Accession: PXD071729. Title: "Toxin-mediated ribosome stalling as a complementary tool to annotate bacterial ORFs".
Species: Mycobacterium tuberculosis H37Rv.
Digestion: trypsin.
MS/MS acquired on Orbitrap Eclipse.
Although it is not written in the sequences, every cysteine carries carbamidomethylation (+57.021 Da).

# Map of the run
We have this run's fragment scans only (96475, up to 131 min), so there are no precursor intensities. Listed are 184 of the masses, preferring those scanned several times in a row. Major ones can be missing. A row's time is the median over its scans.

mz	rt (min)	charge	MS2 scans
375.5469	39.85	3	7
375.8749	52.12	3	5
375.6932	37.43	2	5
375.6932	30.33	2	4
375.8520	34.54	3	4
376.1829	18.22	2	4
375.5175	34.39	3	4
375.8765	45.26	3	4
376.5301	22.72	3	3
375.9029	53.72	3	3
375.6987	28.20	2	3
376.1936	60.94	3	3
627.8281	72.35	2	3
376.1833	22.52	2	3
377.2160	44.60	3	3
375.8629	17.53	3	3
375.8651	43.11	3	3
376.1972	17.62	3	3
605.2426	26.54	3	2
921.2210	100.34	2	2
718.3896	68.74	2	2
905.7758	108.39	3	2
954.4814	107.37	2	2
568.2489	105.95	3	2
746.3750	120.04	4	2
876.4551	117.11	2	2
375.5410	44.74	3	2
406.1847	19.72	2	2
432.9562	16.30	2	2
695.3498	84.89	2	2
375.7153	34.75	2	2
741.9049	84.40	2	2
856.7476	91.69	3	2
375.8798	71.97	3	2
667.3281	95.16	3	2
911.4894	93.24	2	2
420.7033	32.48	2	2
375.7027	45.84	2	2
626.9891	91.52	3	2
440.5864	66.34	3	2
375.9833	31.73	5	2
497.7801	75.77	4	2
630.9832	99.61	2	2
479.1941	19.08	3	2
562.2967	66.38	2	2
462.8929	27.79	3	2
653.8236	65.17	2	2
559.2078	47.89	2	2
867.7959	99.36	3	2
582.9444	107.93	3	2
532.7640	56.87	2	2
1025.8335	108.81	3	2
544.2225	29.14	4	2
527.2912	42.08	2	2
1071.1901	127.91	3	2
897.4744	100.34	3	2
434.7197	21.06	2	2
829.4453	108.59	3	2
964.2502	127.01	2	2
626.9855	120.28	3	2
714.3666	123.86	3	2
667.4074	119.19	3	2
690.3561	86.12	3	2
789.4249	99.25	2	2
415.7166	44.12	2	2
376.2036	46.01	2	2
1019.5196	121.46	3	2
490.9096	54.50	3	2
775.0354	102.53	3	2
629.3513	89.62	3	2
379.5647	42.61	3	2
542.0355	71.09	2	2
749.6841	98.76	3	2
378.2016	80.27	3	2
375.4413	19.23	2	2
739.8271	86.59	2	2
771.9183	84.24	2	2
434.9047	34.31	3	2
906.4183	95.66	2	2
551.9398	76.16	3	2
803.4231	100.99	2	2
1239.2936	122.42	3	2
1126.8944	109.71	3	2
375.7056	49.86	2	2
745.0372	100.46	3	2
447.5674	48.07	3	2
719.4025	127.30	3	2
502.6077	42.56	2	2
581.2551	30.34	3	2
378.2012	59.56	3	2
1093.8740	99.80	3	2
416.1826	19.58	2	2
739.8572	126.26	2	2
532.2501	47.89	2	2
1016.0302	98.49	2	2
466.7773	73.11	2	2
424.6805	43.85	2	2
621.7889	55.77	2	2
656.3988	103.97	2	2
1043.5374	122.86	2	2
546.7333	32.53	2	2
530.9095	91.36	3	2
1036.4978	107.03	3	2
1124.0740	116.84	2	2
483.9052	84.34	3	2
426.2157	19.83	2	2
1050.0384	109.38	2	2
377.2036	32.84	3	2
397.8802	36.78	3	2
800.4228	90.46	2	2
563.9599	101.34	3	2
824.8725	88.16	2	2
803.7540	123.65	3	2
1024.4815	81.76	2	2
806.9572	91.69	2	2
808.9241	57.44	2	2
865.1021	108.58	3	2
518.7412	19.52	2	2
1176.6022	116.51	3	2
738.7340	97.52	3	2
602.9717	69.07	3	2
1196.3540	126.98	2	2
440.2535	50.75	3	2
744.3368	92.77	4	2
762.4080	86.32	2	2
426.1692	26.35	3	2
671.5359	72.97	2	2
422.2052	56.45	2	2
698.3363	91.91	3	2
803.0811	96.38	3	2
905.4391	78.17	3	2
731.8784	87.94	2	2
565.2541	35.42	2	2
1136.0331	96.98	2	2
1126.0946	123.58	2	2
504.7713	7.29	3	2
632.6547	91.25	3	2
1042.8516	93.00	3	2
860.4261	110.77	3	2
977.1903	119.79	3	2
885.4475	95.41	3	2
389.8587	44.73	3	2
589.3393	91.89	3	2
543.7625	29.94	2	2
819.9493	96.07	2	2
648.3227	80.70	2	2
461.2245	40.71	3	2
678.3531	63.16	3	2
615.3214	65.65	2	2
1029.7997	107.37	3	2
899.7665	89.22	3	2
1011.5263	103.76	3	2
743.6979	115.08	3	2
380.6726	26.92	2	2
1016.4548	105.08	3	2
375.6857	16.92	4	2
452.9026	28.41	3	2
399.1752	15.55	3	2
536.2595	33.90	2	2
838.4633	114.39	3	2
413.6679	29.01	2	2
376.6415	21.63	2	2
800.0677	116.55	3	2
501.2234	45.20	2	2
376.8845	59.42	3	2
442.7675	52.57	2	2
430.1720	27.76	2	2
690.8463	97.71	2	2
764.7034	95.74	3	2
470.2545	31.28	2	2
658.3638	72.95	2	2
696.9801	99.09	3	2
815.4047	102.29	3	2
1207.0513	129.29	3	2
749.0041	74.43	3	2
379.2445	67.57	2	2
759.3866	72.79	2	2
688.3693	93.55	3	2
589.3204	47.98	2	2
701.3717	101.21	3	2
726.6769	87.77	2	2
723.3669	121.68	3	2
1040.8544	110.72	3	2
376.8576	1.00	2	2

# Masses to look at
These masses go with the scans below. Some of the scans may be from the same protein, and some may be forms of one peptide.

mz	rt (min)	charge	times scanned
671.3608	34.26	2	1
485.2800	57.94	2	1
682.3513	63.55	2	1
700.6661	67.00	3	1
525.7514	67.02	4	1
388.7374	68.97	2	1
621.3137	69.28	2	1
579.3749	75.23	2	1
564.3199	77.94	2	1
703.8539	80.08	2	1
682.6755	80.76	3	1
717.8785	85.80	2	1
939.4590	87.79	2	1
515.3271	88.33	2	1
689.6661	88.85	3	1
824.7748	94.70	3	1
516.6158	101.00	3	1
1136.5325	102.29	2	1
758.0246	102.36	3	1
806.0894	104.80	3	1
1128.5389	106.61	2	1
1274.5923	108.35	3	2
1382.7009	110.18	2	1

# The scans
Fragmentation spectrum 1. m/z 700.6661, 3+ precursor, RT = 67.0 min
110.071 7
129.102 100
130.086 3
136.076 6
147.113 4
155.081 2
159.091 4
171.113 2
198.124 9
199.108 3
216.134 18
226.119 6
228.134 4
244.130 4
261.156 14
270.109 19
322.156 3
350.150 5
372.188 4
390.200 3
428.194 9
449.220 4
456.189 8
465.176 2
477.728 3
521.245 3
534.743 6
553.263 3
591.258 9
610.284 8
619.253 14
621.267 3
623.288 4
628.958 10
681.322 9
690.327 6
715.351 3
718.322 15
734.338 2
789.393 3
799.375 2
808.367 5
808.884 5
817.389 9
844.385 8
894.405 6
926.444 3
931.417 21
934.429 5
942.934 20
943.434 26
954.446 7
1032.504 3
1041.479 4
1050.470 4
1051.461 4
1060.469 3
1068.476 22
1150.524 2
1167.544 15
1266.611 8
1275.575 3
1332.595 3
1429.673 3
Suggested sequence: SKPGDWYVVHSYAGYENK
Estimated confidence: 0.99
Protein: Transcription termination/antitermination protein NusG (nusG, P9WIU9)
Marked peaks:
m/z 129.102: y1-H2O
m/z 943.434: y16²⁺ isotope
m/z 1068.476: y9
m/z 931.417: y8
m/z 942.934: y16²⁺
m/z 270.109: internal PGD
m/z 216.134: b2
m/z 1167.544: y10
m/z 718.322: internal PGDWYV
m/z 261.156: y2
m/z 619.253: internal PGDWY
m/z 628.958: y16³⁺
m/z 681.322: y6
m/z 198.124: b2-H2O
m/z 1266.611: y11
m/z 610.284: y5
m/z 456.189: internal PGDW
m/z 844.385: y7
m/z 110.071: Imm-H
m/z 136.076: Imm-Y
m/z 894.405: y15²⁺
m/z 534.743: y9²⁺
m/z 350.150: internal WY
m/z 147.113: y1
m/z 244.130: y2-NH3
m/z 372.188: y3-H2O
m/z 449.220: internal WYV
m/z 159.091: Imm-W
m/z 1050.470: y9-H2O
m/z 390.200: y3
m/z 322.156: internal WY-CO
m/z 1429.673: y12
m/z 199.108: b2-NH3
m/z 130.086: y1-NH3
m/z 553.263: y4
m/z 465.176: internal DWY
m/z 155.081: internal PG
m/z 1150.524: y10-NH3
m/z 799.375: y13-H2O²⁺

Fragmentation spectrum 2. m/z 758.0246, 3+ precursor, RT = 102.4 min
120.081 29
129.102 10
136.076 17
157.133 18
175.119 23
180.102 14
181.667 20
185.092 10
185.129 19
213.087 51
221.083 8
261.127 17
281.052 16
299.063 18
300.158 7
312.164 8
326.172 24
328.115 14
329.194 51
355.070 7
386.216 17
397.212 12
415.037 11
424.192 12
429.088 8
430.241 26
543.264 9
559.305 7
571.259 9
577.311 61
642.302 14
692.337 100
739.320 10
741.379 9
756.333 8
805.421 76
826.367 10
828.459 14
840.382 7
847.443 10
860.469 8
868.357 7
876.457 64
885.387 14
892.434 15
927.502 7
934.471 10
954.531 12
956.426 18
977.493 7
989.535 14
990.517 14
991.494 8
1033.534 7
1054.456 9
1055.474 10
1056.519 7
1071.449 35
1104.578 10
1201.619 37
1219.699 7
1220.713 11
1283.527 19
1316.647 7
Suggested sequence: LM[Oxidation]YFANEADPDLALDFTPGR
Estimated confidence: 0.99
Protein: DNA ADP-ribosyl glycohydrolase (darG, O53605)
Marked peaks:
m/z 692.337: y6
m/z 805.421: y7
m/z 876.457: y8
m/z 577.311: y5
m/z 213.087: internal DP
m/z 329.194: y3
m/z 1201.619: y11
m/z 1071.449: b9
m/z 120.081: Imm-F
m/z 430.241: y4
m/z 326.172: internal PDL
m/z 175.119: y1
m/z 1283.527: b11
m/z 185.129: internal LA
m/z 157.133: internal LA-CO
m/z 956.426: b8
m/z 261.127: b2
m/z 136.076: Imm-Y
m/z 885.387: b7
m/z 642.302: b5
m/z 328.115: internal DPD
m/z 989.535: y9
m/z 424.192: b3
m/z 397.212: internal PDLA
m/z 1104.578: y10
m/z 185.092: internal DP-CO
m/z 739.320: b6-NH3
m/z 543.264: a4
m/z 571.259: b4
m/z 312.164: y3-NH3
m/z 756.333: b6
m/z 300.158: internal DLA
m/z 868.357: b7-NH3
m/z 559.305: y5-H2O
m/z 1316.647: y12

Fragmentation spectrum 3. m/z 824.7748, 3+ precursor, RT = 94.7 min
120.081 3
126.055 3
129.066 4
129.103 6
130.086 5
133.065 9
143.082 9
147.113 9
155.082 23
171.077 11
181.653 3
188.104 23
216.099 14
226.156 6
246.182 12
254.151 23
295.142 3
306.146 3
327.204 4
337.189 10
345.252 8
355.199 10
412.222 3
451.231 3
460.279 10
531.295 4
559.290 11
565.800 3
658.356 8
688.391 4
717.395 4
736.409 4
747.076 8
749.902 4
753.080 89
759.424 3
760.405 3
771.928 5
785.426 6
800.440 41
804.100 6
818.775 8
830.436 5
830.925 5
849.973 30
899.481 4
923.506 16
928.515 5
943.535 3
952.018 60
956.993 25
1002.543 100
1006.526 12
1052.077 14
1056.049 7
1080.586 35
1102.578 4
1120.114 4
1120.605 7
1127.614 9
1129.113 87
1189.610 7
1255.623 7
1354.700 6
Suggested sequence: NTPGVTGFVGATSRPSALALDDVVK
Estimated confidence: 0.99
Protein: Transcription termination/antitermination protein NusG (nusG, P9WIU9)
Marked peaks:
m/z 1002.543: y20²⁺
m/z 753.080: y23³⁺
m/z 1129.113: y23²⁺
m/z 952.018: y19²⁺
m/z 800.440: y16²⁺
m/z 1080.586: y22²⁺
m/z 849.973: y17²⁺
m/z 155.082: internal PG
m/z 254.151: internal PGV
m/z 188.104: a2
m/z 923.506: y18²⁺
m/z 1052.077: y21²⁺
m/z 216.099: b2
m/z 246.182: y2
m/z 559.290: internal PGVTGF
m/z 355.199: internal TPGV
m/z 460.279: y4
m/z 147.113: y1
m/z 345.252: y3
m/z 818.775: p-H2O³⁺
m/z 1120.605: y23-NH3²⁺
m/z 129.103: y1-H2O
m/z 771.928: y15²⁺
m/z 130.086: y1-NH3
m/z 736.409: y14²⁺
m/z 1120.114: y23-H2O²⁺
m/z 688.391: y6
m/z 129.066: internal GA
m/z 451.231: b5-H2O
m/z 306.146: internal TGF
m/z 412.222: internal PGVTG
m/z 120.081: Imm-F
m/z 759.424: y7
m/z 295.142: b3-H2O

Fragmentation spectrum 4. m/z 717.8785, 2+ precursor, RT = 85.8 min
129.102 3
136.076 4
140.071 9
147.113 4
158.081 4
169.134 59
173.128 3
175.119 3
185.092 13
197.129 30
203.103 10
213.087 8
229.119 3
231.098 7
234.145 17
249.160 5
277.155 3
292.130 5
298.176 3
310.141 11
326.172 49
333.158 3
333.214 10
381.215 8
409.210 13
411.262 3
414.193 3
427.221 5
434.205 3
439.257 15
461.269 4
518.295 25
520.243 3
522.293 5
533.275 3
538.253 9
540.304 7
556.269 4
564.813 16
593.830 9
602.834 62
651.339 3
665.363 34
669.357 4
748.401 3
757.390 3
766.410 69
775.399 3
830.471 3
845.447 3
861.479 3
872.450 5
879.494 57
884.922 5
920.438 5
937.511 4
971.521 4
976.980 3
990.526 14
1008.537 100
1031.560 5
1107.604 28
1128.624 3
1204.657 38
Suggested sequence: ETPVELTFGQVSK
Estimated confidence: 0.99
Protein: Transcription termination/antitermination protein NusG (nusG, P9WIU9)
Marked peaks:
m/z 1008.537: y9
m/z 766.410: y7
m/z 602.834: y11²⁺
m/z 169.134: internal PV-CO
m/z 879.494: y8
m/z 326.172: internal PVE
m/z 1204.657: y11
m/z 665.363: y6
m/z 197.129: internal PV
m/z 1107.604: y10
m/z 518.295: y5
m/z 234.145: y2
m/z 439.257: internal PVEL
m/z 990.526: y9-H2O
m/z 409.210: b4-H2O
m/z 310.141: b3-H2O
m/z 333.214: y3
m/z 203.103: a2
m/z 538.253: b5-H2O
m/z 593.830: y11-H2O²⁺
m/z 213.087: b2-H2O
m/z 540.304: internal PVELT
m/z 231.098: b2
m/z 427.221: b4
m/z 461.269: y4
m/z 147.113: y1
m/z 333.158: internal FGQ
m/z 298.176: internal TPV
m/z 651.339: b6-H2O
m/z 434.205: internal TFGQ
m/z 129.102: y1-H2O
m/z 861.479: y8-H2O
m/z 229.119: internal VE
m/z 748.401: y7-H2O

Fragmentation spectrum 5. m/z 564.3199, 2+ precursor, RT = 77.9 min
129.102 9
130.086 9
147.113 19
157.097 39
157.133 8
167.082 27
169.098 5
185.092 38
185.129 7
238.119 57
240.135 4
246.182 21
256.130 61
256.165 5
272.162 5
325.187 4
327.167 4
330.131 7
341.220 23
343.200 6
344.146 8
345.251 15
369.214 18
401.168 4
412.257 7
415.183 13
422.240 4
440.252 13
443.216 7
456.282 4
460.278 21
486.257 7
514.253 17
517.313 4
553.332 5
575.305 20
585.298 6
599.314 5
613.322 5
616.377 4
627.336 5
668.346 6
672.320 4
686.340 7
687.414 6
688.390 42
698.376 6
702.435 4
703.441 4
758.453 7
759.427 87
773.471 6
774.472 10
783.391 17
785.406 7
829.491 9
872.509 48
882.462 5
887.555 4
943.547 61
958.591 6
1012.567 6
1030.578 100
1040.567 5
Compared with scan 3, the neutral mass is about 1344.68 Da lighter. The peaks in common include scan 3's y1, y2, y3, y4, y6 and y7.
Suggested sequence: PSALALDDVVK
Estimated confidence: 0.99
Protein: Transcription termination/antitermination protein NusG (nusG, P9WIU9)
Marked peaks:
m/z 1030.578: y10
m/z 759.427: y7
m/z 943.547: y9
m/z 256.130: b3
m/z 238.119: b3-H2O
m/z 872.509: y8
m/z 688.390: y6
m/z 157.097: a2
m/z 185.092: b2
m/z 167.082: b2-H2O
m/z 341.220: a4
m/z 246.182: y2
m/z 460.278: y4
m/z 575.305: y5
m/z 147.113: y1
m/z 369.214: b4
m/z 783.391: b8
m/z 345.251: y3
m/z 440.252: b5
m/z 415.183: internal ALDD
m/z 130.086: y1-NH3
m/z 129.102: y1-H2O
m/z 344.146: internal LDD
m/z 157.133: internal AL-CO
m/z 412.257: a5
m/z 443.216: internal LDDV
m/z 330.131: internal DDV
m/z 185.129: internal AL
m/z 343.200: internal SALA
m/z 1012.567: y10-H2O
m/z 882.462: b9
m/z 553.332: b6
m/z 272.162: internal SAL
m/z 256.165: internal ALA
m/z 422.240: b5-H2O

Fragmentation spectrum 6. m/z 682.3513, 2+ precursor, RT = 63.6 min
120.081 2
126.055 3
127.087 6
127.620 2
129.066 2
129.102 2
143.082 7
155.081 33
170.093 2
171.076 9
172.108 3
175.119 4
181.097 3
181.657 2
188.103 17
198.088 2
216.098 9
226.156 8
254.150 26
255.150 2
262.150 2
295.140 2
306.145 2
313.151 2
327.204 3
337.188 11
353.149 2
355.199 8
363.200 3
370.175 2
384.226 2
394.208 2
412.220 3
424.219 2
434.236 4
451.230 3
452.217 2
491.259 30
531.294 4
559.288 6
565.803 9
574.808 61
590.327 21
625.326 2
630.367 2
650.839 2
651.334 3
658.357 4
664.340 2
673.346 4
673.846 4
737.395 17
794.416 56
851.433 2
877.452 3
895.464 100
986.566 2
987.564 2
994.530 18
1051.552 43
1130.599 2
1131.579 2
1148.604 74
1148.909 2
Suggested sequence: NTPGVTGFVGATSR
Estimated confidence: 0.99
Protein: Transcription termination/antitermination protein NusG (nusG, P9WIU9)
Marked peaks:
m/z 895.464: y9
m/z 1148.604: y12
m/z 574.808: y12²⁺
m/z 794.416: y8
m/z 1051.552: y11
m/z 155.081: internal PG
m/z 491.259: y5
m/z 254.150: internal PGV
m/z 590.327: y6
m/z 994.530: y10
m/z 737.395: y7
m/z 188.103: a2
m/z 565.803: y12-H2O²⁺
m/z 216.098: b2
m/z 355.199: internal TPGV
m/z 559.288: internal PGVTGF
m/z 127.087: internal PG-CO
m/z 175.119: y1
m/z 673.846: p-NH3²⁺
m/z 673.346: p-H2O²⁺
m/z 434.236: y4
m/z 363.200: y3
m/z 412.220: internal PGVTG
m/z 451.230: b5-H2O
m/z 877.452: y9-H2O
m/z 129.066: internal GA
m/z 1131.579: y12-NH3
m/z 295.140: b3-H2O
m/z 625.326: y13²⁺
m/z 452.217: b5-NH3
m/z 370.175: b4
m/z 353.149: b4-NH3
m/z 1130.599: y12-H2O
m/z 306.145: internal TGF
m/z 262.150: y2
m/z 198.088: b2-H2O
m/z 313.151: b3
m/z 120.081: Imm-F

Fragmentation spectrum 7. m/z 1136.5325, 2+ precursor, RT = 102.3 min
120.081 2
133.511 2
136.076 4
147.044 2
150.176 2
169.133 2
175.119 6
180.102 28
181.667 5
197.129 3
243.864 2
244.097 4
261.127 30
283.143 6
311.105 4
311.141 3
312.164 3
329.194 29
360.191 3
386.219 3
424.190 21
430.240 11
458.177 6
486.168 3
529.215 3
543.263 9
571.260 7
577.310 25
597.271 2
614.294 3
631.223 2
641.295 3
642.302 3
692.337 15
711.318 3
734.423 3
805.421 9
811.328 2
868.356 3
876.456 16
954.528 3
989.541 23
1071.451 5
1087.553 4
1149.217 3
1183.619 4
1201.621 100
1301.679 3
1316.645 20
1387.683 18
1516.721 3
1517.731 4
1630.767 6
Same neutral mass as scan 2, at another charge and at about the same time. Shared peaks include that scan's y4, y5, y6, y7, y8, y9, y11 and y12.
Suggested sequence: LM[Oxidation]YFANEADPDLALDFTPGR
Estimated confidence: 0.99
Protein: DNA ADP-ribosyl glycohydrolase (darG, O53605)
Marked peaks:
m/z 1201.621: y11
m/z 261.127: b2
m/z 329.194: y3
m/z 577.310: y5
m/z 989.541: y9
m/z 424.190: b3
m/z 1316.645: y12
m/z 1387.683: y13
m/z 876.456: y8
m/z 692.337: y6
m/z 430.240: y4
m/z 805.421: y7
m/z 543.263: a4
m/z 571.260: b4
m/z 1630.767: y15
m/z 283.143: internal YF-CO
m/z 458.177: internal M[Oxidation]YF
m/z 175.119: y1
m/z 1071.451: b9
m/z 136.076: Imm-Y
m/z 1087.553: y10-NH3
m/z 1517.731: y14 isotope
m/z 1183.619: y11-H2O
m/z 311.105: internal M[Oxidation]Y
m/z 1516.721: y14
m/z 197.129: b2-CH4SO
m/z 360.191: b3-CH4SO
m/z 529.215: internal M[Oxidation]YFA
m/z 311.141: internal YF
m/z 868.356: b7-NH3
m/z 642.302: b5
m/z 312.164: y3-NH3
m/z 120.081: Imm-F

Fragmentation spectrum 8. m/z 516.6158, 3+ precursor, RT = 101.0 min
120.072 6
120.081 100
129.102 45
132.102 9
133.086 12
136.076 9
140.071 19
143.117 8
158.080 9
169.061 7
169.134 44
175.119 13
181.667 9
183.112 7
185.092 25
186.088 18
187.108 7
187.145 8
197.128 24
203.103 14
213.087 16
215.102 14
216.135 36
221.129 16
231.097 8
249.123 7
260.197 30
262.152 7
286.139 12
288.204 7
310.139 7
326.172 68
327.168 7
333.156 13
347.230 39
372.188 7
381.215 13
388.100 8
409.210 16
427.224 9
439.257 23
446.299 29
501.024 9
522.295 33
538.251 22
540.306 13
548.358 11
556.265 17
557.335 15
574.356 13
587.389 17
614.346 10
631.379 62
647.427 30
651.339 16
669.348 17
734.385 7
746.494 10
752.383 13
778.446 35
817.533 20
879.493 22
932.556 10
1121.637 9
Compared with scan 4, the neutral mass is about 113.08 Da heavier. Recurring here: that scan's b2 and b4. Moved by the same mass: that scan's y1 to 260.197 (y2 here), y2 to 347.230 (y3 here), y3 to 446.299 (y4 here), y4 to 574.356 (y5 here), y5 to 631.379 (y6 here).
Suggested sequence: ETPVELTFGQVSKI
Estimated confidence: 0.99
Protein: Transcription termination/antitermination protein NusG (nusG, P9WIU9)
Marked peaks:
m/z 120.081: Imm-F
m/z 326.172: internal PVE
m/z 631.379: y6
m/z 169.134: internal PV-CO
m/z 347.230: y3
m/z 216.135: internal SK
m/z 778.446: y7
m/z 260.197: y2
m/z 446.299: y4
m/z 197.128: internal PV
m/z 439.257: internal PVEL
m/z 538.251: b5-H2O
m/z 879.493: y8
m/z 186.088: internal GQ
m/z 669.348: b6
m/z 556.265: b5
m/z 409.210: b4-H2O
m/z 221.129: internal TF-CO
m/z 651.339: b6-H2O
m/z 213.087: b2-H2O
m/z 557.335: y5-NH3
m/z 203.103: a2
m/z 381.215: y7-NH3²⁺
m/z 540.306: internal PVELT
m/z 752.383: b7-H2O
m/z 333.156: internal FGQ
m/z 574.356: y5
m/z 614.346: y6-NH3
m/z 427.224: b4
m/z 132.102: y1
m/z 1121.637: y10
m/z 231.097: b2
m/z 187.108: internal VS
m/z 310.139: b3-H2O
m/z 249.123: internal TF
m/z 372.188: internal GQVS
Likely interfering peptide: VDAVVFLLR [z=2] - y1 175.119, b2 215.102, b3 286.139, y2 288.204, y4 548.358, y5 647.427, y6 746.494, y7 817.533, y8 932.556

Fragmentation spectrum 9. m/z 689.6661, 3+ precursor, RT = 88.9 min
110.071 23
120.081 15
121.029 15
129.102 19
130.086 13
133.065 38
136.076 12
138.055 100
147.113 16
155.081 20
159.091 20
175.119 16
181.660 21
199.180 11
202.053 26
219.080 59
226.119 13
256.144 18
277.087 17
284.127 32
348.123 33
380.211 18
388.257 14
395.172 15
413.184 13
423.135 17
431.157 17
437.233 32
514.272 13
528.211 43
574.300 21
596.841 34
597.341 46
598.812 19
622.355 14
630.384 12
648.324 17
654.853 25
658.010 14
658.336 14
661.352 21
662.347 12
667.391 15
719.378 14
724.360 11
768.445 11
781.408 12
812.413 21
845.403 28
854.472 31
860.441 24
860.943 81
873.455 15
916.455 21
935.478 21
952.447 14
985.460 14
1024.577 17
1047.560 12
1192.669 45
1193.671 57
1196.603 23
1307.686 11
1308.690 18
Suggested sequence: AM[Oxidation]EPWEDPAGISHLEIQK
Estimated confidence: 0.99
Protein: DNA ADP-ribosyl glycohydrolase (darG, O53605)
Marked peaks:
m/z 219.080: b2
m/z 1193.671: y11 isotope
m/z 597.341: y11²⁺ isotope
m/z 1192.669: y11
m/z 528.211: internal PWED
m/z 596.841: y11²⁺
m/z 348.123: b3
m/z 284.127: b3-CH4SO
m/z 854.472: y7
m/z 860.441: y15²⁺
m/z 110.071: Imm-H
m/z 916.455: y16-NH3²⁺
m/z 159.091: Imm-W
m/z 155.081: b2-CH4SO
m/z 129.102: y1-H2O
m/z 1308.690: y12 isotope
m/z 1024.577: y9
m/z 431.157: internal WED
m/z 147.113: y1
m/z 395.172: internal EPW-H2O
m/z 388.257: y3
m/z 226.119: internal PAG
m/z 413.184: internal EPW
m/z 130.086: y1-NH3
m/z 630.384: y5
m/z 1307.686: y12

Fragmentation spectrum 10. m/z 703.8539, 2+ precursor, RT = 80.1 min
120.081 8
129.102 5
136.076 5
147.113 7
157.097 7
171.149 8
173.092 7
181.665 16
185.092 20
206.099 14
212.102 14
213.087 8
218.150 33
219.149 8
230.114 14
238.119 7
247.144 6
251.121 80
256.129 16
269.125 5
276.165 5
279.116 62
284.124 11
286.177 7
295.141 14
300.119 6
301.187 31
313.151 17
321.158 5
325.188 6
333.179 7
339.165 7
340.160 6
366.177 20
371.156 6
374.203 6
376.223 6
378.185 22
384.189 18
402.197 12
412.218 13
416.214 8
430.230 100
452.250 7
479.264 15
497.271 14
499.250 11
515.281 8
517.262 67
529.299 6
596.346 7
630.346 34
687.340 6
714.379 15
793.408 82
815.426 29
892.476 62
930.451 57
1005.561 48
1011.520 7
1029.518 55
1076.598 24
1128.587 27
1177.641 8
Suggested sequence: MFVVDTGQLDGPK
Estimated confidence: 0.99
Protein: DNA ADP-ribosyl glycohydrolase (darG, O53605)
Marked peaks:
m/z 251.121: a2
m/z 279.116: b2
m/z 930.451: y9
m/z 1029.518: y10
m/z 301.187: y3
m/z 815.426: y8
m/z 1128.587: y11
m/z 378.185: b3
m/z 714.379: y7
m/z 416.214: y4
m/z 120.081: Imm-F
m/z 1011.520: y10-H2O
m/z 147.113: y1
m/z 529.299: y5
m/z 129.102: y1-H2O

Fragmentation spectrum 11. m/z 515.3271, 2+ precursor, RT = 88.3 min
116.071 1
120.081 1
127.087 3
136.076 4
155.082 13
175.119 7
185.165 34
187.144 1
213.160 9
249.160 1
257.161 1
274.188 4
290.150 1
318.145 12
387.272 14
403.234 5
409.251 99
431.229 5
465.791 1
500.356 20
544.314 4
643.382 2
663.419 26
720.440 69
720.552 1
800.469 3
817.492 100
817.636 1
Suggested sequence: VLPGYILVR
Estimated confidence: 0.99
Protein: Transcription termination/antitermination protein NusG (nusG, P9WIU9)
Marked peaks:
m/z 817.492: y7
m/z 409.251: y7²⁺
m/z 720.440: y6
m/z 185.165: a2
m/z 663.419: y5
m/z 500.356: y4
m/z 387.272: y3
m/z 155.082: internal PG
m/z 318.145: internal PGY
m/z 213.160: b2
m/z 175.119: y1
m/z 431.229: internal LPGY
m/z 544.314: internal PGYIL
m/z 274.188: y2
m/z 136.076: Imm-Y
m/z 127.087: internal PG-CO
m/z 800.469: y7-NH3
m/z 643.382: b6
m/z 465.791: y8²⁺
m/z 257.161: y2-NH3

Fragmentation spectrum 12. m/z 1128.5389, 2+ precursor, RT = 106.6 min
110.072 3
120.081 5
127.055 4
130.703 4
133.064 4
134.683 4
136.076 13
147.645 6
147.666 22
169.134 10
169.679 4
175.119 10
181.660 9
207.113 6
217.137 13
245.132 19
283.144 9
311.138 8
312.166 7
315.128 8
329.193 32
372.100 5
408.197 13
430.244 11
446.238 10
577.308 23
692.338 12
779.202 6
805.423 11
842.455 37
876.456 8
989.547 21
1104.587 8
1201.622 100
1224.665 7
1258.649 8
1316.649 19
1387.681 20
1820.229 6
Against scan 7, the neutral mass is about 15.99 Da lighter. Shared peaks include scan 7's y5, y6, y7, y8, y9, y11, y12 and y13. Shifted by that mass: scan 7's b2 to 245.132, b3 to 408.197.
Suggested sequence: LMYFANEADPDLALDFTPGR
Estimated confidence: 0.99
Protein: DNA ADP-ribosyl glycohydrolase (darG, O53605)
Marked peaks:
m/z 1201.622: y11
m/z 329.193: y3
m/z 577.308: y5
m/z 989.547: y9
m/z 1387.681: y13
m/z 1316.649: y12
m/z 245.132: b2
m/z 136.076: Imm-Y
m/z 217.137: a2
m/z 408.197: b3
m/z 692.338: y6
m/z 430.244: y4
m/z 805.423: y7
m/z 175.119: y1
m/z 283.144: internal YF-CO
m/z 876.456: y8
m/z 315.128: internal ANE
m/z 311.138: internal YF
m/z 312.166: y3-NH3
m/z 120.081: Imm-F

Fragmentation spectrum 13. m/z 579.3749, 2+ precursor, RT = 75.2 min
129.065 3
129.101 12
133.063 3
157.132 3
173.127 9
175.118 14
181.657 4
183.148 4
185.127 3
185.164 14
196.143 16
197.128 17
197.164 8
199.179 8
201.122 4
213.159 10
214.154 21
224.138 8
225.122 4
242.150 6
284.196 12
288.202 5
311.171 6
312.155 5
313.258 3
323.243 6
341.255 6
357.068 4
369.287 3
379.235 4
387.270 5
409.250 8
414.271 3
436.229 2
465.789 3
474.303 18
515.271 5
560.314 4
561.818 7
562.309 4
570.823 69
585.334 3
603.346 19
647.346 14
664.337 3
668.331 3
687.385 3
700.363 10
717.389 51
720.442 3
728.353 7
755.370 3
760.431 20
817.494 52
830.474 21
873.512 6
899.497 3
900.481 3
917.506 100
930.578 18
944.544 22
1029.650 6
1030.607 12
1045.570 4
Against scan 11, the neutral mass is about 128.10 Da heavier. The peaks in common include scan 11's y1, y3, y6, y7, y7²⁺ and y8²⁺. Shifted by that mass: that scan's b2 to 341.255 (b3 here).
Suggested sequence: KVLPGYILVR
Estimated confidence: 0.98
Protein: Transcription termination/antitermination protein NusG (nusG, P9WIU9)
Marked peaks:
m/z 817.494: y7
m/z 930.578: y8
m/z 175.118: y1
m/z 409.250: y7²⁺
m/z 341.255: b3
m/z 323.243: b3-H2O
m/z 1029.650: y9
m/z 387.270: y3
m/z 313.258: a3
m/z 720.442: y6
m/z 465.789: y8²⁺
Likely interfering peptide: QLSLNESVLR [z=2] - b2 242.150, y2 288.202, y4 474.303, y5 603.346, y6 717.389, y7 830.474, y8 917.506

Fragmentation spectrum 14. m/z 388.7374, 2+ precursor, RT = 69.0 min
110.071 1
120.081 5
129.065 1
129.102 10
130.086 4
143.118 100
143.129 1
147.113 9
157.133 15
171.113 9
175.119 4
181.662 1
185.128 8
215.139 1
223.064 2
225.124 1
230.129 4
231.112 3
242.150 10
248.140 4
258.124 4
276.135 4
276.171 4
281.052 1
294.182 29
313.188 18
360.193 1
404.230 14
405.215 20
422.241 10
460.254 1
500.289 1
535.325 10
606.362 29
Suggested sequence: GIALQFK
Estimated confidence: 0.99
Protein: DNA ADP-ribosyl glycohydrolase (darG, O53605)
Marked peaks:
m/z 143.118: a2
m/z 294.182: y2
m/z 606.362: y5
m/z 405.215: y3-NH3
m/z 313.188: internal ALQ
m/z 157.133: internal IA-CO
m/z 404.230: y3-H2O
m/z 535.325: y4
m/z 242.150: b3
m/z 129.102: y1-H2O
m/z 422.241: y3
m/z 171.113: b2
m/z 147.113: y1
m/z 185.128: internal IA
m/z 120.081: Imm-F
m/z 130.086: y1-NH3
m/z 248.140: internal QF-CO
m/z 276.135: internal QF
m/z 276.171: y2-H2O
m/z 460.254: internal ALQF

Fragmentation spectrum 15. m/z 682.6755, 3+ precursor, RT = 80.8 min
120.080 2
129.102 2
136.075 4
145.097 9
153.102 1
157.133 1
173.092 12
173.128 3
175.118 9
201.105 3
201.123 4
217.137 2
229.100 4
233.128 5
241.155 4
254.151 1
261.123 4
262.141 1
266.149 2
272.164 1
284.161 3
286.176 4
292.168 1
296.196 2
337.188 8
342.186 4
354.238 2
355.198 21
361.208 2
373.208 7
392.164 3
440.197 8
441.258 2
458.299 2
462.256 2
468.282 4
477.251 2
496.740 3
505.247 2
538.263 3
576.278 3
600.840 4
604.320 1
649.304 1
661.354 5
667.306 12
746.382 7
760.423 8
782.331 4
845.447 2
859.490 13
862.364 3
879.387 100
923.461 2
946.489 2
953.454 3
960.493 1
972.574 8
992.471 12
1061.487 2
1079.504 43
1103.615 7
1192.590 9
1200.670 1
Suggested sequence: HLLQGM[Oxidation]EGAFTVGLGDGTAR
Estimated confidence: 0.65
Protein: DNA ADP-ribosyl glycohydrolase (darG, O53605), if the peptide is right
Marked peaks:
m/z 175.118: y1
m/z 746.382: y8
m/z 953.454: b9
m/z 576.278: y6
m/z 120.080: Imm-F
m/z 845.447: y9
m/z 946.489: y10
Likely interfering peptide: YPMIVVAQTVDK [z=2] - b2 261.123, y2 262.141, y3 361.208, b3 392.164, y4 462.256, b4 505.247, b5 604.320, y6 661.354, y7 760.423, y8 859.490, y9 972.574, y10 1103.615, y11 1200.670

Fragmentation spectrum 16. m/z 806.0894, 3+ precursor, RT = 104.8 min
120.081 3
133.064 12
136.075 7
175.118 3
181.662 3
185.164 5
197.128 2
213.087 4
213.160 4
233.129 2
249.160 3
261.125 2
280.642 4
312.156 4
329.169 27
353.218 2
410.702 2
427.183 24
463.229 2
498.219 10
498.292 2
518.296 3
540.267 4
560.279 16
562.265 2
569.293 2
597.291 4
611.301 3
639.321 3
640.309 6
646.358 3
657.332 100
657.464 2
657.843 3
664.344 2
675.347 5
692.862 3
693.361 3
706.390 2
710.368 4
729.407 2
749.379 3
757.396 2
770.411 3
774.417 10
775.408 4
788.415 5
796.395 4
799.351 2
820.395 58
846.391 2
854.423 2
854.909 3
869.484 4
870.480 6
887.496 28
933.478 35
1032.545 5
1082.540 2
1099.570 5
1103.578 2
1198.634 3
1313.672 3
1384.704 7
Suggested sequence: LVSAFQQLPDVDAVIYPPSGGSR
Estimated confidence: 0.99
Protein: DNA ADP-ribosyl glycohydrolase (darG, O53605)
Marked peaks:
m/z 657.332: y7
m/z 820.395: y8
m/z 933.478: y9
m/z 887.496: b8
m/z 329.169: y7²⁺
m/z 427.183: internal PDVD
m/z 560.279: y6
m/z 498.219: internal PDVDA
m/z 774.417: b7
m/z 1384.704: b13
m/z 136.075: Imm-Y
m/z 640.309: y7-NH3
m/z 870.480: b8-NH3
m/z 1032.545: y10
m/z 185.164: a2
m/z 1099.570: b10
m/z 869.484: b8-H2O
m/z 597.291: internal PDVDAV
m/z 213.087: internal PD
m/z 280.642: y6²⁺
m/z 213.160: b2
m/z 312.156: internal PDV
m/z 120.081: Imm-F
m/z 1313.672: b12
m/z 518.296: b5
m/z 175.118: y1
m/z 1198.634: b11
m/z 639.321: y7-H2O
m/z 646.358: b6
m/z 757.396: b7-NH3
m/z 1103.578: y11
m/z 1082.540: b10-NH3
m/z 261.125: internal YP
m/z 410.702: y8²⁺
m/z 353.218: b4-H2O
m/z 463.229: y5
m/z 233.129: internal YP-CO

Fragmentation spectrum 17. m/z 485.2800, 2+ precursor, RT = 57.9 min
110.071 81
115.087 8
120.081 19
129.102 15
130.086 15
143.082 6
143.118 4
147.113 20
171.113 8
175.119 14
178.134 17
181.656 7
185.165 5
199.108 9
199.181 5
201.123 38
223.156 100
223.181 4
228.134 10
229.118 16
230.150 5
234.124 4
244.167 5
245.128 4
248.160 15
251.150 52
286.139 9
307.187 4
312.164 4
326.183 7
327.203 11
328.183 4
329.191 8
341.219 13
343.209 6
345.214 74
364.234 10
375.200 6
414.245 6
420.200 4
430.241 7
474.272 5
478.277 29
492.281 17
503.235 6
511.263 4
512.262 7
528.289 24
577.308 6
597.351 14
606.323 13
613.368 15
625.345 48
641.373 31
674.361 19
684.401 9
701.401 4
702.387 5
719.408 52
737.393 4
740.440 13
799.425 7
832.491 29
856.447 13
Suggested sequence: HIINFPTK
Estimated confidence: 0.99
Protein: DNA ADP-ribosyl glycohydrolase (darG, O53605)
Marked peaks:
m/z 223.156: a2
m/z 110.071: Imm-H
m/z 345.214: y3
m/z 251.150: b2
m/z 719.408: y6
m/z 625.345: b5
m/z 832.491: y7
m/z 478.277: b4
m/z 147.113: y1
m/z 120.081: Imm-F
m/z 492.281: y4
m/z 129.102: y1-H2O
m/z 248.160: y2
m/z 130.086: y1-NH3
m/z 597.351: a5
m/z 341.219: internal IIN
m/z 606.323: y5
m/z 327.203: y3-H2O
m/z 364.234: b3
m/z 228.134: internal IN
m/z 199.108: internal PT
m/z 171.113: internal PT-CO
m/z 375.200: internal INF
m/z 702.387: y6-NH3
m/z 230.150: y2-H2O
m/z 474.272: y4-H2O
m/z 701.401: y6-H2O
m/z 245.128: internal FP
m/z 328.183: y3-NH3

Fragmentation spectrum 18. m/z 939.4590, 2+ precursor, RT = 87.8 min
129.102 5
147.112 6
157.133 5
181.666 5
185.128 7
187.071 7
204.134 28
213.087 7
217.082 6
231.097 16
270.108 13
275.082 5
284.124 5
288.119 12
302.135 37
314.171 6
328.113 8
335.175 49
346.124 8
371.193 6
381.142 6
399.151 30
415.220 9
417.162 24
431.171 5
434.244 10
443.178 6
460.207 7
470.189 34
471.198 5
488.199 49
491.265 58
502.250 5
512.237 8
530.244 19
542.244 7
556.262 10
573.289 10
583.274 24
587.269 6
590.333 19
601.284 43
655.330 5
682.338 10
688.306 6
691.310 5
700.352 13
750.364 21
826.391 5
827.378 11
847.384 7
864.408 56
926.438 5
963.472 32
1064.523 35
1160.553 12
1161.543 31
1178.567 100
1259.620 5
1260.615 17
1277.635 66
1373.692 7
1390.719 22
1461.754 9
Suggested sequence: ADTEALVNTVNCVGVMGK
Estimated confidence: 0.99
Protein: DNA ADP-ribosyl glycohydrolase (darG, O53605)
Marked peaks:
m/z 1178.567: y11
m/z 1277.635: y12
m/z 491.265: y5
m/z 864.408: y8
m/z 335.175: y3
m/z 488.199: b5
m/z 601.284: b6
m/z 302.135: internal TEA
m/z 1064.523: y10
m/z 470.189: b5-H2O
m/z 963.472: y9
m/z 1161.543: y11-NH3
m/z 399.151: b4-H2O
m/z 204.134: y2
m/z 417.162: b4
m/z 583.274: b6-H2O
m/z 1390.719: y13
m/z 750.364: y7
m/z 590.333: y6
m/z 1260.615: y12-NH3
m/z 231.097: internal TE
m/z 700.352: b7
m/z 270.108: b3-H2O
m/z 288.119: b3
m/z 1160.553: y11-H2O
m/z 682.338: b7-H2O
m/z 434.244: y4
m/z 573.289: a6
m/z 1461.754: y14
m/z 415.220: internal TEAL
m/z 346.124: internal DTE
m/z 328.113: internal DTE-H2O
m/z 187.071: b2
m/z 460.207: a5
m/z 213.087: internal TE-H2O
m/z 847.384: y8-NH3
m/z 1373.692: y13-NH3
m/z 185.128: internal AL
m/z 217.082: internal DT
m/z 314.171: internal EAL
m/z 147.112: y1
m/z 284.124: internal TEA-H2O
m/z 1259.620: y12-H2O
m/z 431.171: internal NCVG
m/z 129.102: y1-H2O
m/z 275.082: internal NC
m/z 157.133: internal AL-CO

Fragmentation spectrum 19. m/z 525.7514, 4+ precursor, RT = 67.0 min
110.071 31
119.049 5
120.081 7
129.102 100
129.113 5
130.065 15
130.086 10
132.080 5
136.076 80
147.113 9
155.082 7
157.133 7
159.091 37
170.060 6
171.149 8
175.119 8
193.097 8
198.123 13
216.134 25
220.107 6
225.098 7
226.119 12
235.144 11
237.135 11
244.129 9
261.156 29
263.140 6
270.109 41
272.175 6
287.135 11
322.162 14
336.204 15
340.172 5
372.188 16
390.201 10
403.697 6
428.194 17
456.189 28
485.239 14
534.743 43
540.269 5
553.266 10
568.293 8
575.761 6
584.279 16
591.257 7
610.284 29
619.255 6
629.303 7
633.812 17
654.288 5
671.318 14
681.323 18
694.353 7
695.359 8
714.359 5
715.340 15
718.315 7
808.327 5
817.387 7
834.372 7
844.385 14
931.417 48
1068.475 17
Same neutral mass as scan 1, at another charge and at about the same time. Shared peaks include scan 1's y3, y4, y5, y6, y7, y8, y9 and y9²⁺.
Suggested sequence: SKPGDWYVVHSYAGYENK
Estimated confidence: 0.99
Protein: Transcription termination/antitermination protein NusG (nusG, P9WIU9)
Marked peaks:
m/z 129.102: y1-H2O
m/z 136.076: Imm-Y
m/z 931.417: y8
m/z 534.743: y9²⁺
m/z 270.109: internal PGD
m/z 159.091: Imm-W
m/z 110.071: Imm-H
m/z 610.284: y5
m/z 261.156: y2
m/z 456.189: internal PGDW
m/z 216.134: b2
m/z 681.323: y6
m/z 633.812: y11²⁺
m/z 1068.475: y9
m/z 372.188: y3-H2O
m/z 584.279: y10²⁺
m/z 715.340: y12²⁺
m/z 336.204: internal VVH
m/z 844.385: y7
m/z 485.239: b5
m/z 671.318: b6
m/z 198.123: b2-H2O
m/z 235.144: internal YV-CO
m/z 237.135: internal VH
m/z 390.201: y3
m/z 553.266: y4
m/z 130.086: y1-NH3
m/z 147.113: y1
m/z 244.129: y2-NH3
m/z 834.372: b7
m/z 155.082: internal PG
m/z 225.098: internal HS
m/z 263.140: internal YV
m/z 575.761: y10-NH3²⁺
m/z 619.255: internal PGDWY
m/z 654.288: b6-NH3

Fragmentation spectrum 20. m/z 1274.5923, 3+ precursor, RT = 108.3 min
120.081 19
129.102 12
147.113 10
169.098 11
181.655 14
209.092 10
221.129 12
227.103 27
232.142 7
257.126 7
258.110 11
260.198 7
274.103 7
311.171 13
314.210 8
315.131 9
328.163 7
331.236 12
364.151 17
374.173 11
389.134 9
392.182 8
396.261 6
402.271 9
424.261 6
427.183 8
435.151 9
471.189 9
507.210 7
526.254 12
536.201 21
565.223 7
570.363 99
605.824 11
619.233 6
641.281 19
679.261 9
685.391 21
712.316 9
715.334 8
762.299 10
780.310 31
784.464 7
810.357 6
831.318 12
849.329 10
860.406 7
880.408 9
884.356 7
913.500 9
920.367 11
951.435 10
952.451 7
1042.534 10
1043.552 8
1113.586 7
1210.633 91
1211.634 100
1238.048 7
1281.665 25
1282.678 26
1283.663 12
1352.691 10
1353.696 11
Suggested sequence: [Acetyl]-TTFDGDTSAGEAVDLTEANAFQDAAAPAEEVDPAAALK
Estimated confidence: 0.90
Protein: Transcription termination/antitermination protein NusG (nusG, P9WIU9)
Marked peaks:
m/z 1211.634: y12 isotope
m/z 570.363: y6
m/z 1210.633: y12
m/z 780.310: b7
m/z 227.103: b2-H2O
m/z 1282.678: y13 isotope
m/z 1281.665: y13
m/z 685.391: y7
m/z 120.081: Imm-F
m/z 641.281: internal PAEEVD
m/z 364.151: internal TFD
m/z 311.171: internal AAAP
m/z 129.102: y1-H2O
m/z 526.254: internal PAEEV
m/z 331.236: y3
m/z 1353.696: y14 isotope
m/z 374.173: b3-H2O
m/z 258.110: internal AGE
m/z 920.367: b9-H2O
m/z 169.098: internal AP
m/z 605.824: y12²⁺
m/z 762.299: b7-H2O
m/z 849.329: b8-H2O
m/z 1352.691: y14
m/z 1042.534: y10
m/z 147.113: y1
m/z 389.134: internal DGDT
m/z 435.151: internal FDGD
m/z 315.131: internal EAN
m/z 402.271: y4
m/z 913.500: y9
m/z 679.261: b6
m/z 427.183: internal PAEE
m/z 392.182: b3
m/z 314.210: y3-NH3
m/z 260.198: y2
m/z 1113.586: y11
m/z 784.464: y8
m/z 274.103: internal GDT
m/z 257.126: internal ANA
m/z 507.210: b4

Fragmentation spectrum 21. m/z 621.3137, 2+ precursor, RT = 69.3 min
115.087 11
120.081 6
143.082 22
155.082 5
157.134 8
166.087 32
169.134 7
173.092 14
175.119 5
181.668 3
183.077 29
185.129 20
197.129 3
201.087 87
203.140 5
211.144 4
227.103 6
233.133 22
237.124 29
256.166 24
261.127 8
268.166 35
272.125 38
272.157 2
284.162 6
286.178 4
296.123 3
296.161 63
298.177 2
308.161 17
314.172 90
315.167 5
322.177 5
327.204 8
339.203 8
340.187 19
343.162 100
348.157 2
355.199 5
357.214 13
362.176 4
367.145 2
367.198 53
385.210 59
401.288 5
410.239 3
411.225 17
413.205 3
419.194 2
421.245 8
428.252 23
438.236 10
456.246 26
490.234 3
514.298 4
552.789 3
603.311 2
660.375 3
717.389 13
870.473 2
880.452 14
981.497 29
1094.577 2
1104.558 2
Suggested sequence: M[Oxidation]ITYGSGDLLR
Estimated confidence: 0.90
Protein: DNA ADP-ribosyl glycohydrolase (darG, O53605)
Marked peaks:
m/z 981.497: y9
m/z 233.133: a2
m/z 880.452: y8
m/z 717.389: y7
m/z 261.127: b2
m/z 175.119: y1
m/z 401.288: y3
m/z 322.177: y6-NH3²⁺
m/z 362.176: b3
m/z 197.129: b2-CH4SO
m/z 660.375: y6
m/z 298.177: b3-CH4SO
m/z 1094.577: y10

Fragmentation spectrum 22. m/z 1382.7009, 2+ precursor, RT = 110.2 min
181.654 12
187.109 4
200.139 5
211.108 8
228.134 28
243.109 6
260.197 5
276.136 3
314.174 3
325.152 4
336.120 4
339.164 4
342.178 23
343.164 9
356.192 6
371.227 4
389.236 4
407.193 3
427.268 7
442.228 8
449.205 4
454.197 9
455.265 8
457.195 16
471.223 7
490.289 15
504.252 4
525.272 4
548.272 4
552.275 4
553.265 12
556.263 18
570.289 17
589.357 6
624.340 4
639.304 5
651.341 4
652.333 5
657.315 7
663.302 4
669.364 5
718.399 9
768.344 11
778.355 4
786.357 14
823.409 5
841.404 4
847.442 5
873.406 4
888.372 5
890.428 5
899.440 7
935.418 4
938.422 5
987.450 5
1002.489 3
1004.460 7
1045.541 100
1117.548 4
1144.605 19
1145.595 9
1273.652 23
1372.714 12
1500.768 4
Suggested sequence: VQNLDVGDYIFQVEVPTEEVTEIK
Estimated confidence: 0.99
Protein: Transcription termination/antitermination protein NusG (nusG, P9WIU9)
Marked peaks:
m/z 1045.541: y9
m/z 228.134: b2
m/z 342.178: b3
m/z 1273.652: y11
m/z 1144.605: y10
m/z 556.263: internal PTEEV
m/z 570.289: b5
m/z 457.195: internal PTEE
m/z 490.289: y4
m/z 553.265: b5-NH3
m/z 1372.714: y12
m/z 718.399: y6
m/z 455.265: b4
m/z 211.108: b2-NH3
m/z 442.228: internal NLDV
m/z 1004.460: b9
m/z 427.268: a4
m/z 471.223: internal QNLD
m/z 589.357: y5
m/z 243.109: internal QN
m/z 356.192: internal QNL
m/z 652.333: b6-NH3
m/z 669.364: b6
m/z 260.197: y2
m/z 987.450: b9-NH3
m/z 847.442: y7
m/z 200.139: a2
m/z 841.404: b8
m/z 651.341: b6-H2O
m/z 1117.548: b10
m/z 552.275: b5-H2O
m/z 449.205: internal GDYI
m/z 336.120: internal GDY
m/z 1500.768: y13
m/z 371.227: y3-H2O
m/z 389.236: y3
m/z 325.152: b3-NH3
m/z 276.136: internal FQ

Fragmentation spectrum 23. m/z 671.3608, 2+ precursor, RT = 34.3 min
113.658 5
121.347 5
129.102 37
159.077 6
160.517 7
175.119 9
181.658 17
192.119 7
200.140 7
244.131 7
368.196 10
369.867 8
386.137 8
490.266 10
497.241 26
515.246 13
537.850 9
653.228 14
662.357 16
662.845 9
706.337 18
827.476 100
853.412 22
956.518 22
Suggested sequence: EGAKEPATAAAAVR
Estimated confidence: 0.60
Protein: DNA ADP-ribosyl glycohydrolase (darG, O53605), if the peptide is right
Marked peaks:
m/z 827.476: y9
m/z 497.241: b5-H2O
m/z 956.518: y10
m/z 662.357: p-H2O²⁺
m/z 515.246: b5
m/z 368.196: b4-H2O
m/z 662.845: p-NH3²⁺
m/z 175.119: y1
m/z 244.131: internal ATA
m/z 200.140: internal AK
m/z 159.077: a2

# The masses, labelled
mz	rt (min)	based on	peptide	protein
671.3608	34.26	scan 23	EGAKEPATAAAAVR (uncertain)	darG, if the peptide is right
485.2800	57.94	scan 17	HIINFPTK	darG
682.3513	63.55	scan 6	NTPGVTGFVGATSR	nusG
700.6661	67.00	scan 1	SKPGDWYVVHSYAGYENK	nusG
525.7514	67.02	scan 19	SKPGDWYVVHSYAGYENK	nusG
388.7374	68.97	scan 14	GIALQFK	darG
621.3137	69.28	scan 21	M[Oxidation]ITYGSGDLLR	darG
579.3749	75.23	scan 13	KVLPGYILVR	nusG
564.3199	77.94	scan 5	PSALALDDVVK	nusG
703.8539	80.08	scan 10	MFVVDTGQLDGPK	darG
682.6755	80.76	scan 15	HLLQGM[Oxidation]EGAFTVGLGDGTAR (uncertain)	darG, if the peptide is right
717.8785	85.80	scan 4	ETPVELTFGQVSK	nusG
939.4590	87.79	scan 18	ADTEALVNTVNCVGVMGK	darG
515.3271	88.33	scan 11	VLPGYILVR	nusG
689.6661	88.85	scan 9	AM[Oxidation]EPWEDPAGISHLEIQK	darG
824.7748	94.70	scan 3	NTPGVTGFVGATSRPSALALDDVVK	nusG
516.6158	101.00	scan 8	ETPVELTFGQVSKI	nusG
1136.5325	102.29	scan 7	LM[Oxidation]YFANEADPDLALDFTPGR	darG
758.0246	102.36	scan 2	LM[Oxidation]YFANEADPDLALDFTPGR	darG
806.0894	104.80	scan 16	LVSAFQQLPDVDAVIYPPSGGSR	darG
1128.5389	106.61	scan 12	LMYFANEADPDLALDFTPGR	darG
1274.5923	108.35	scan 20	[Acetyl]-TTFDGDTSAGEAVDLTEANAFQDAAAPAEEVDPAAALK	nusG
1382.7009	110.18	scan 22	VQNLDVGDYIFQVEVPTEEVTEIK	nusG

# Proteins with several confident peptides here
- Scans 1, 3, 4, 5, 6, 8, 11, 13, 19, 20 and 22: 10 peptides of Transcription termination/antitermination protein NusG (nusG, P9WIU9). These scans cover residues 2-39, 44-61, 70-93, 103-112, 125-149 and 225-238 of its 238 residues.
- Scans 2, 7, 9, 10, 12, 14, 16, 17, 18 and 21: 8 peptides of DNA ADP-ribosyl glycohydrolase (darG, O53605). These scans cover residues 1-36, 60-80, 132-154 and 184-221 of its 352 residues. Scans 15 and 23 may belong here too.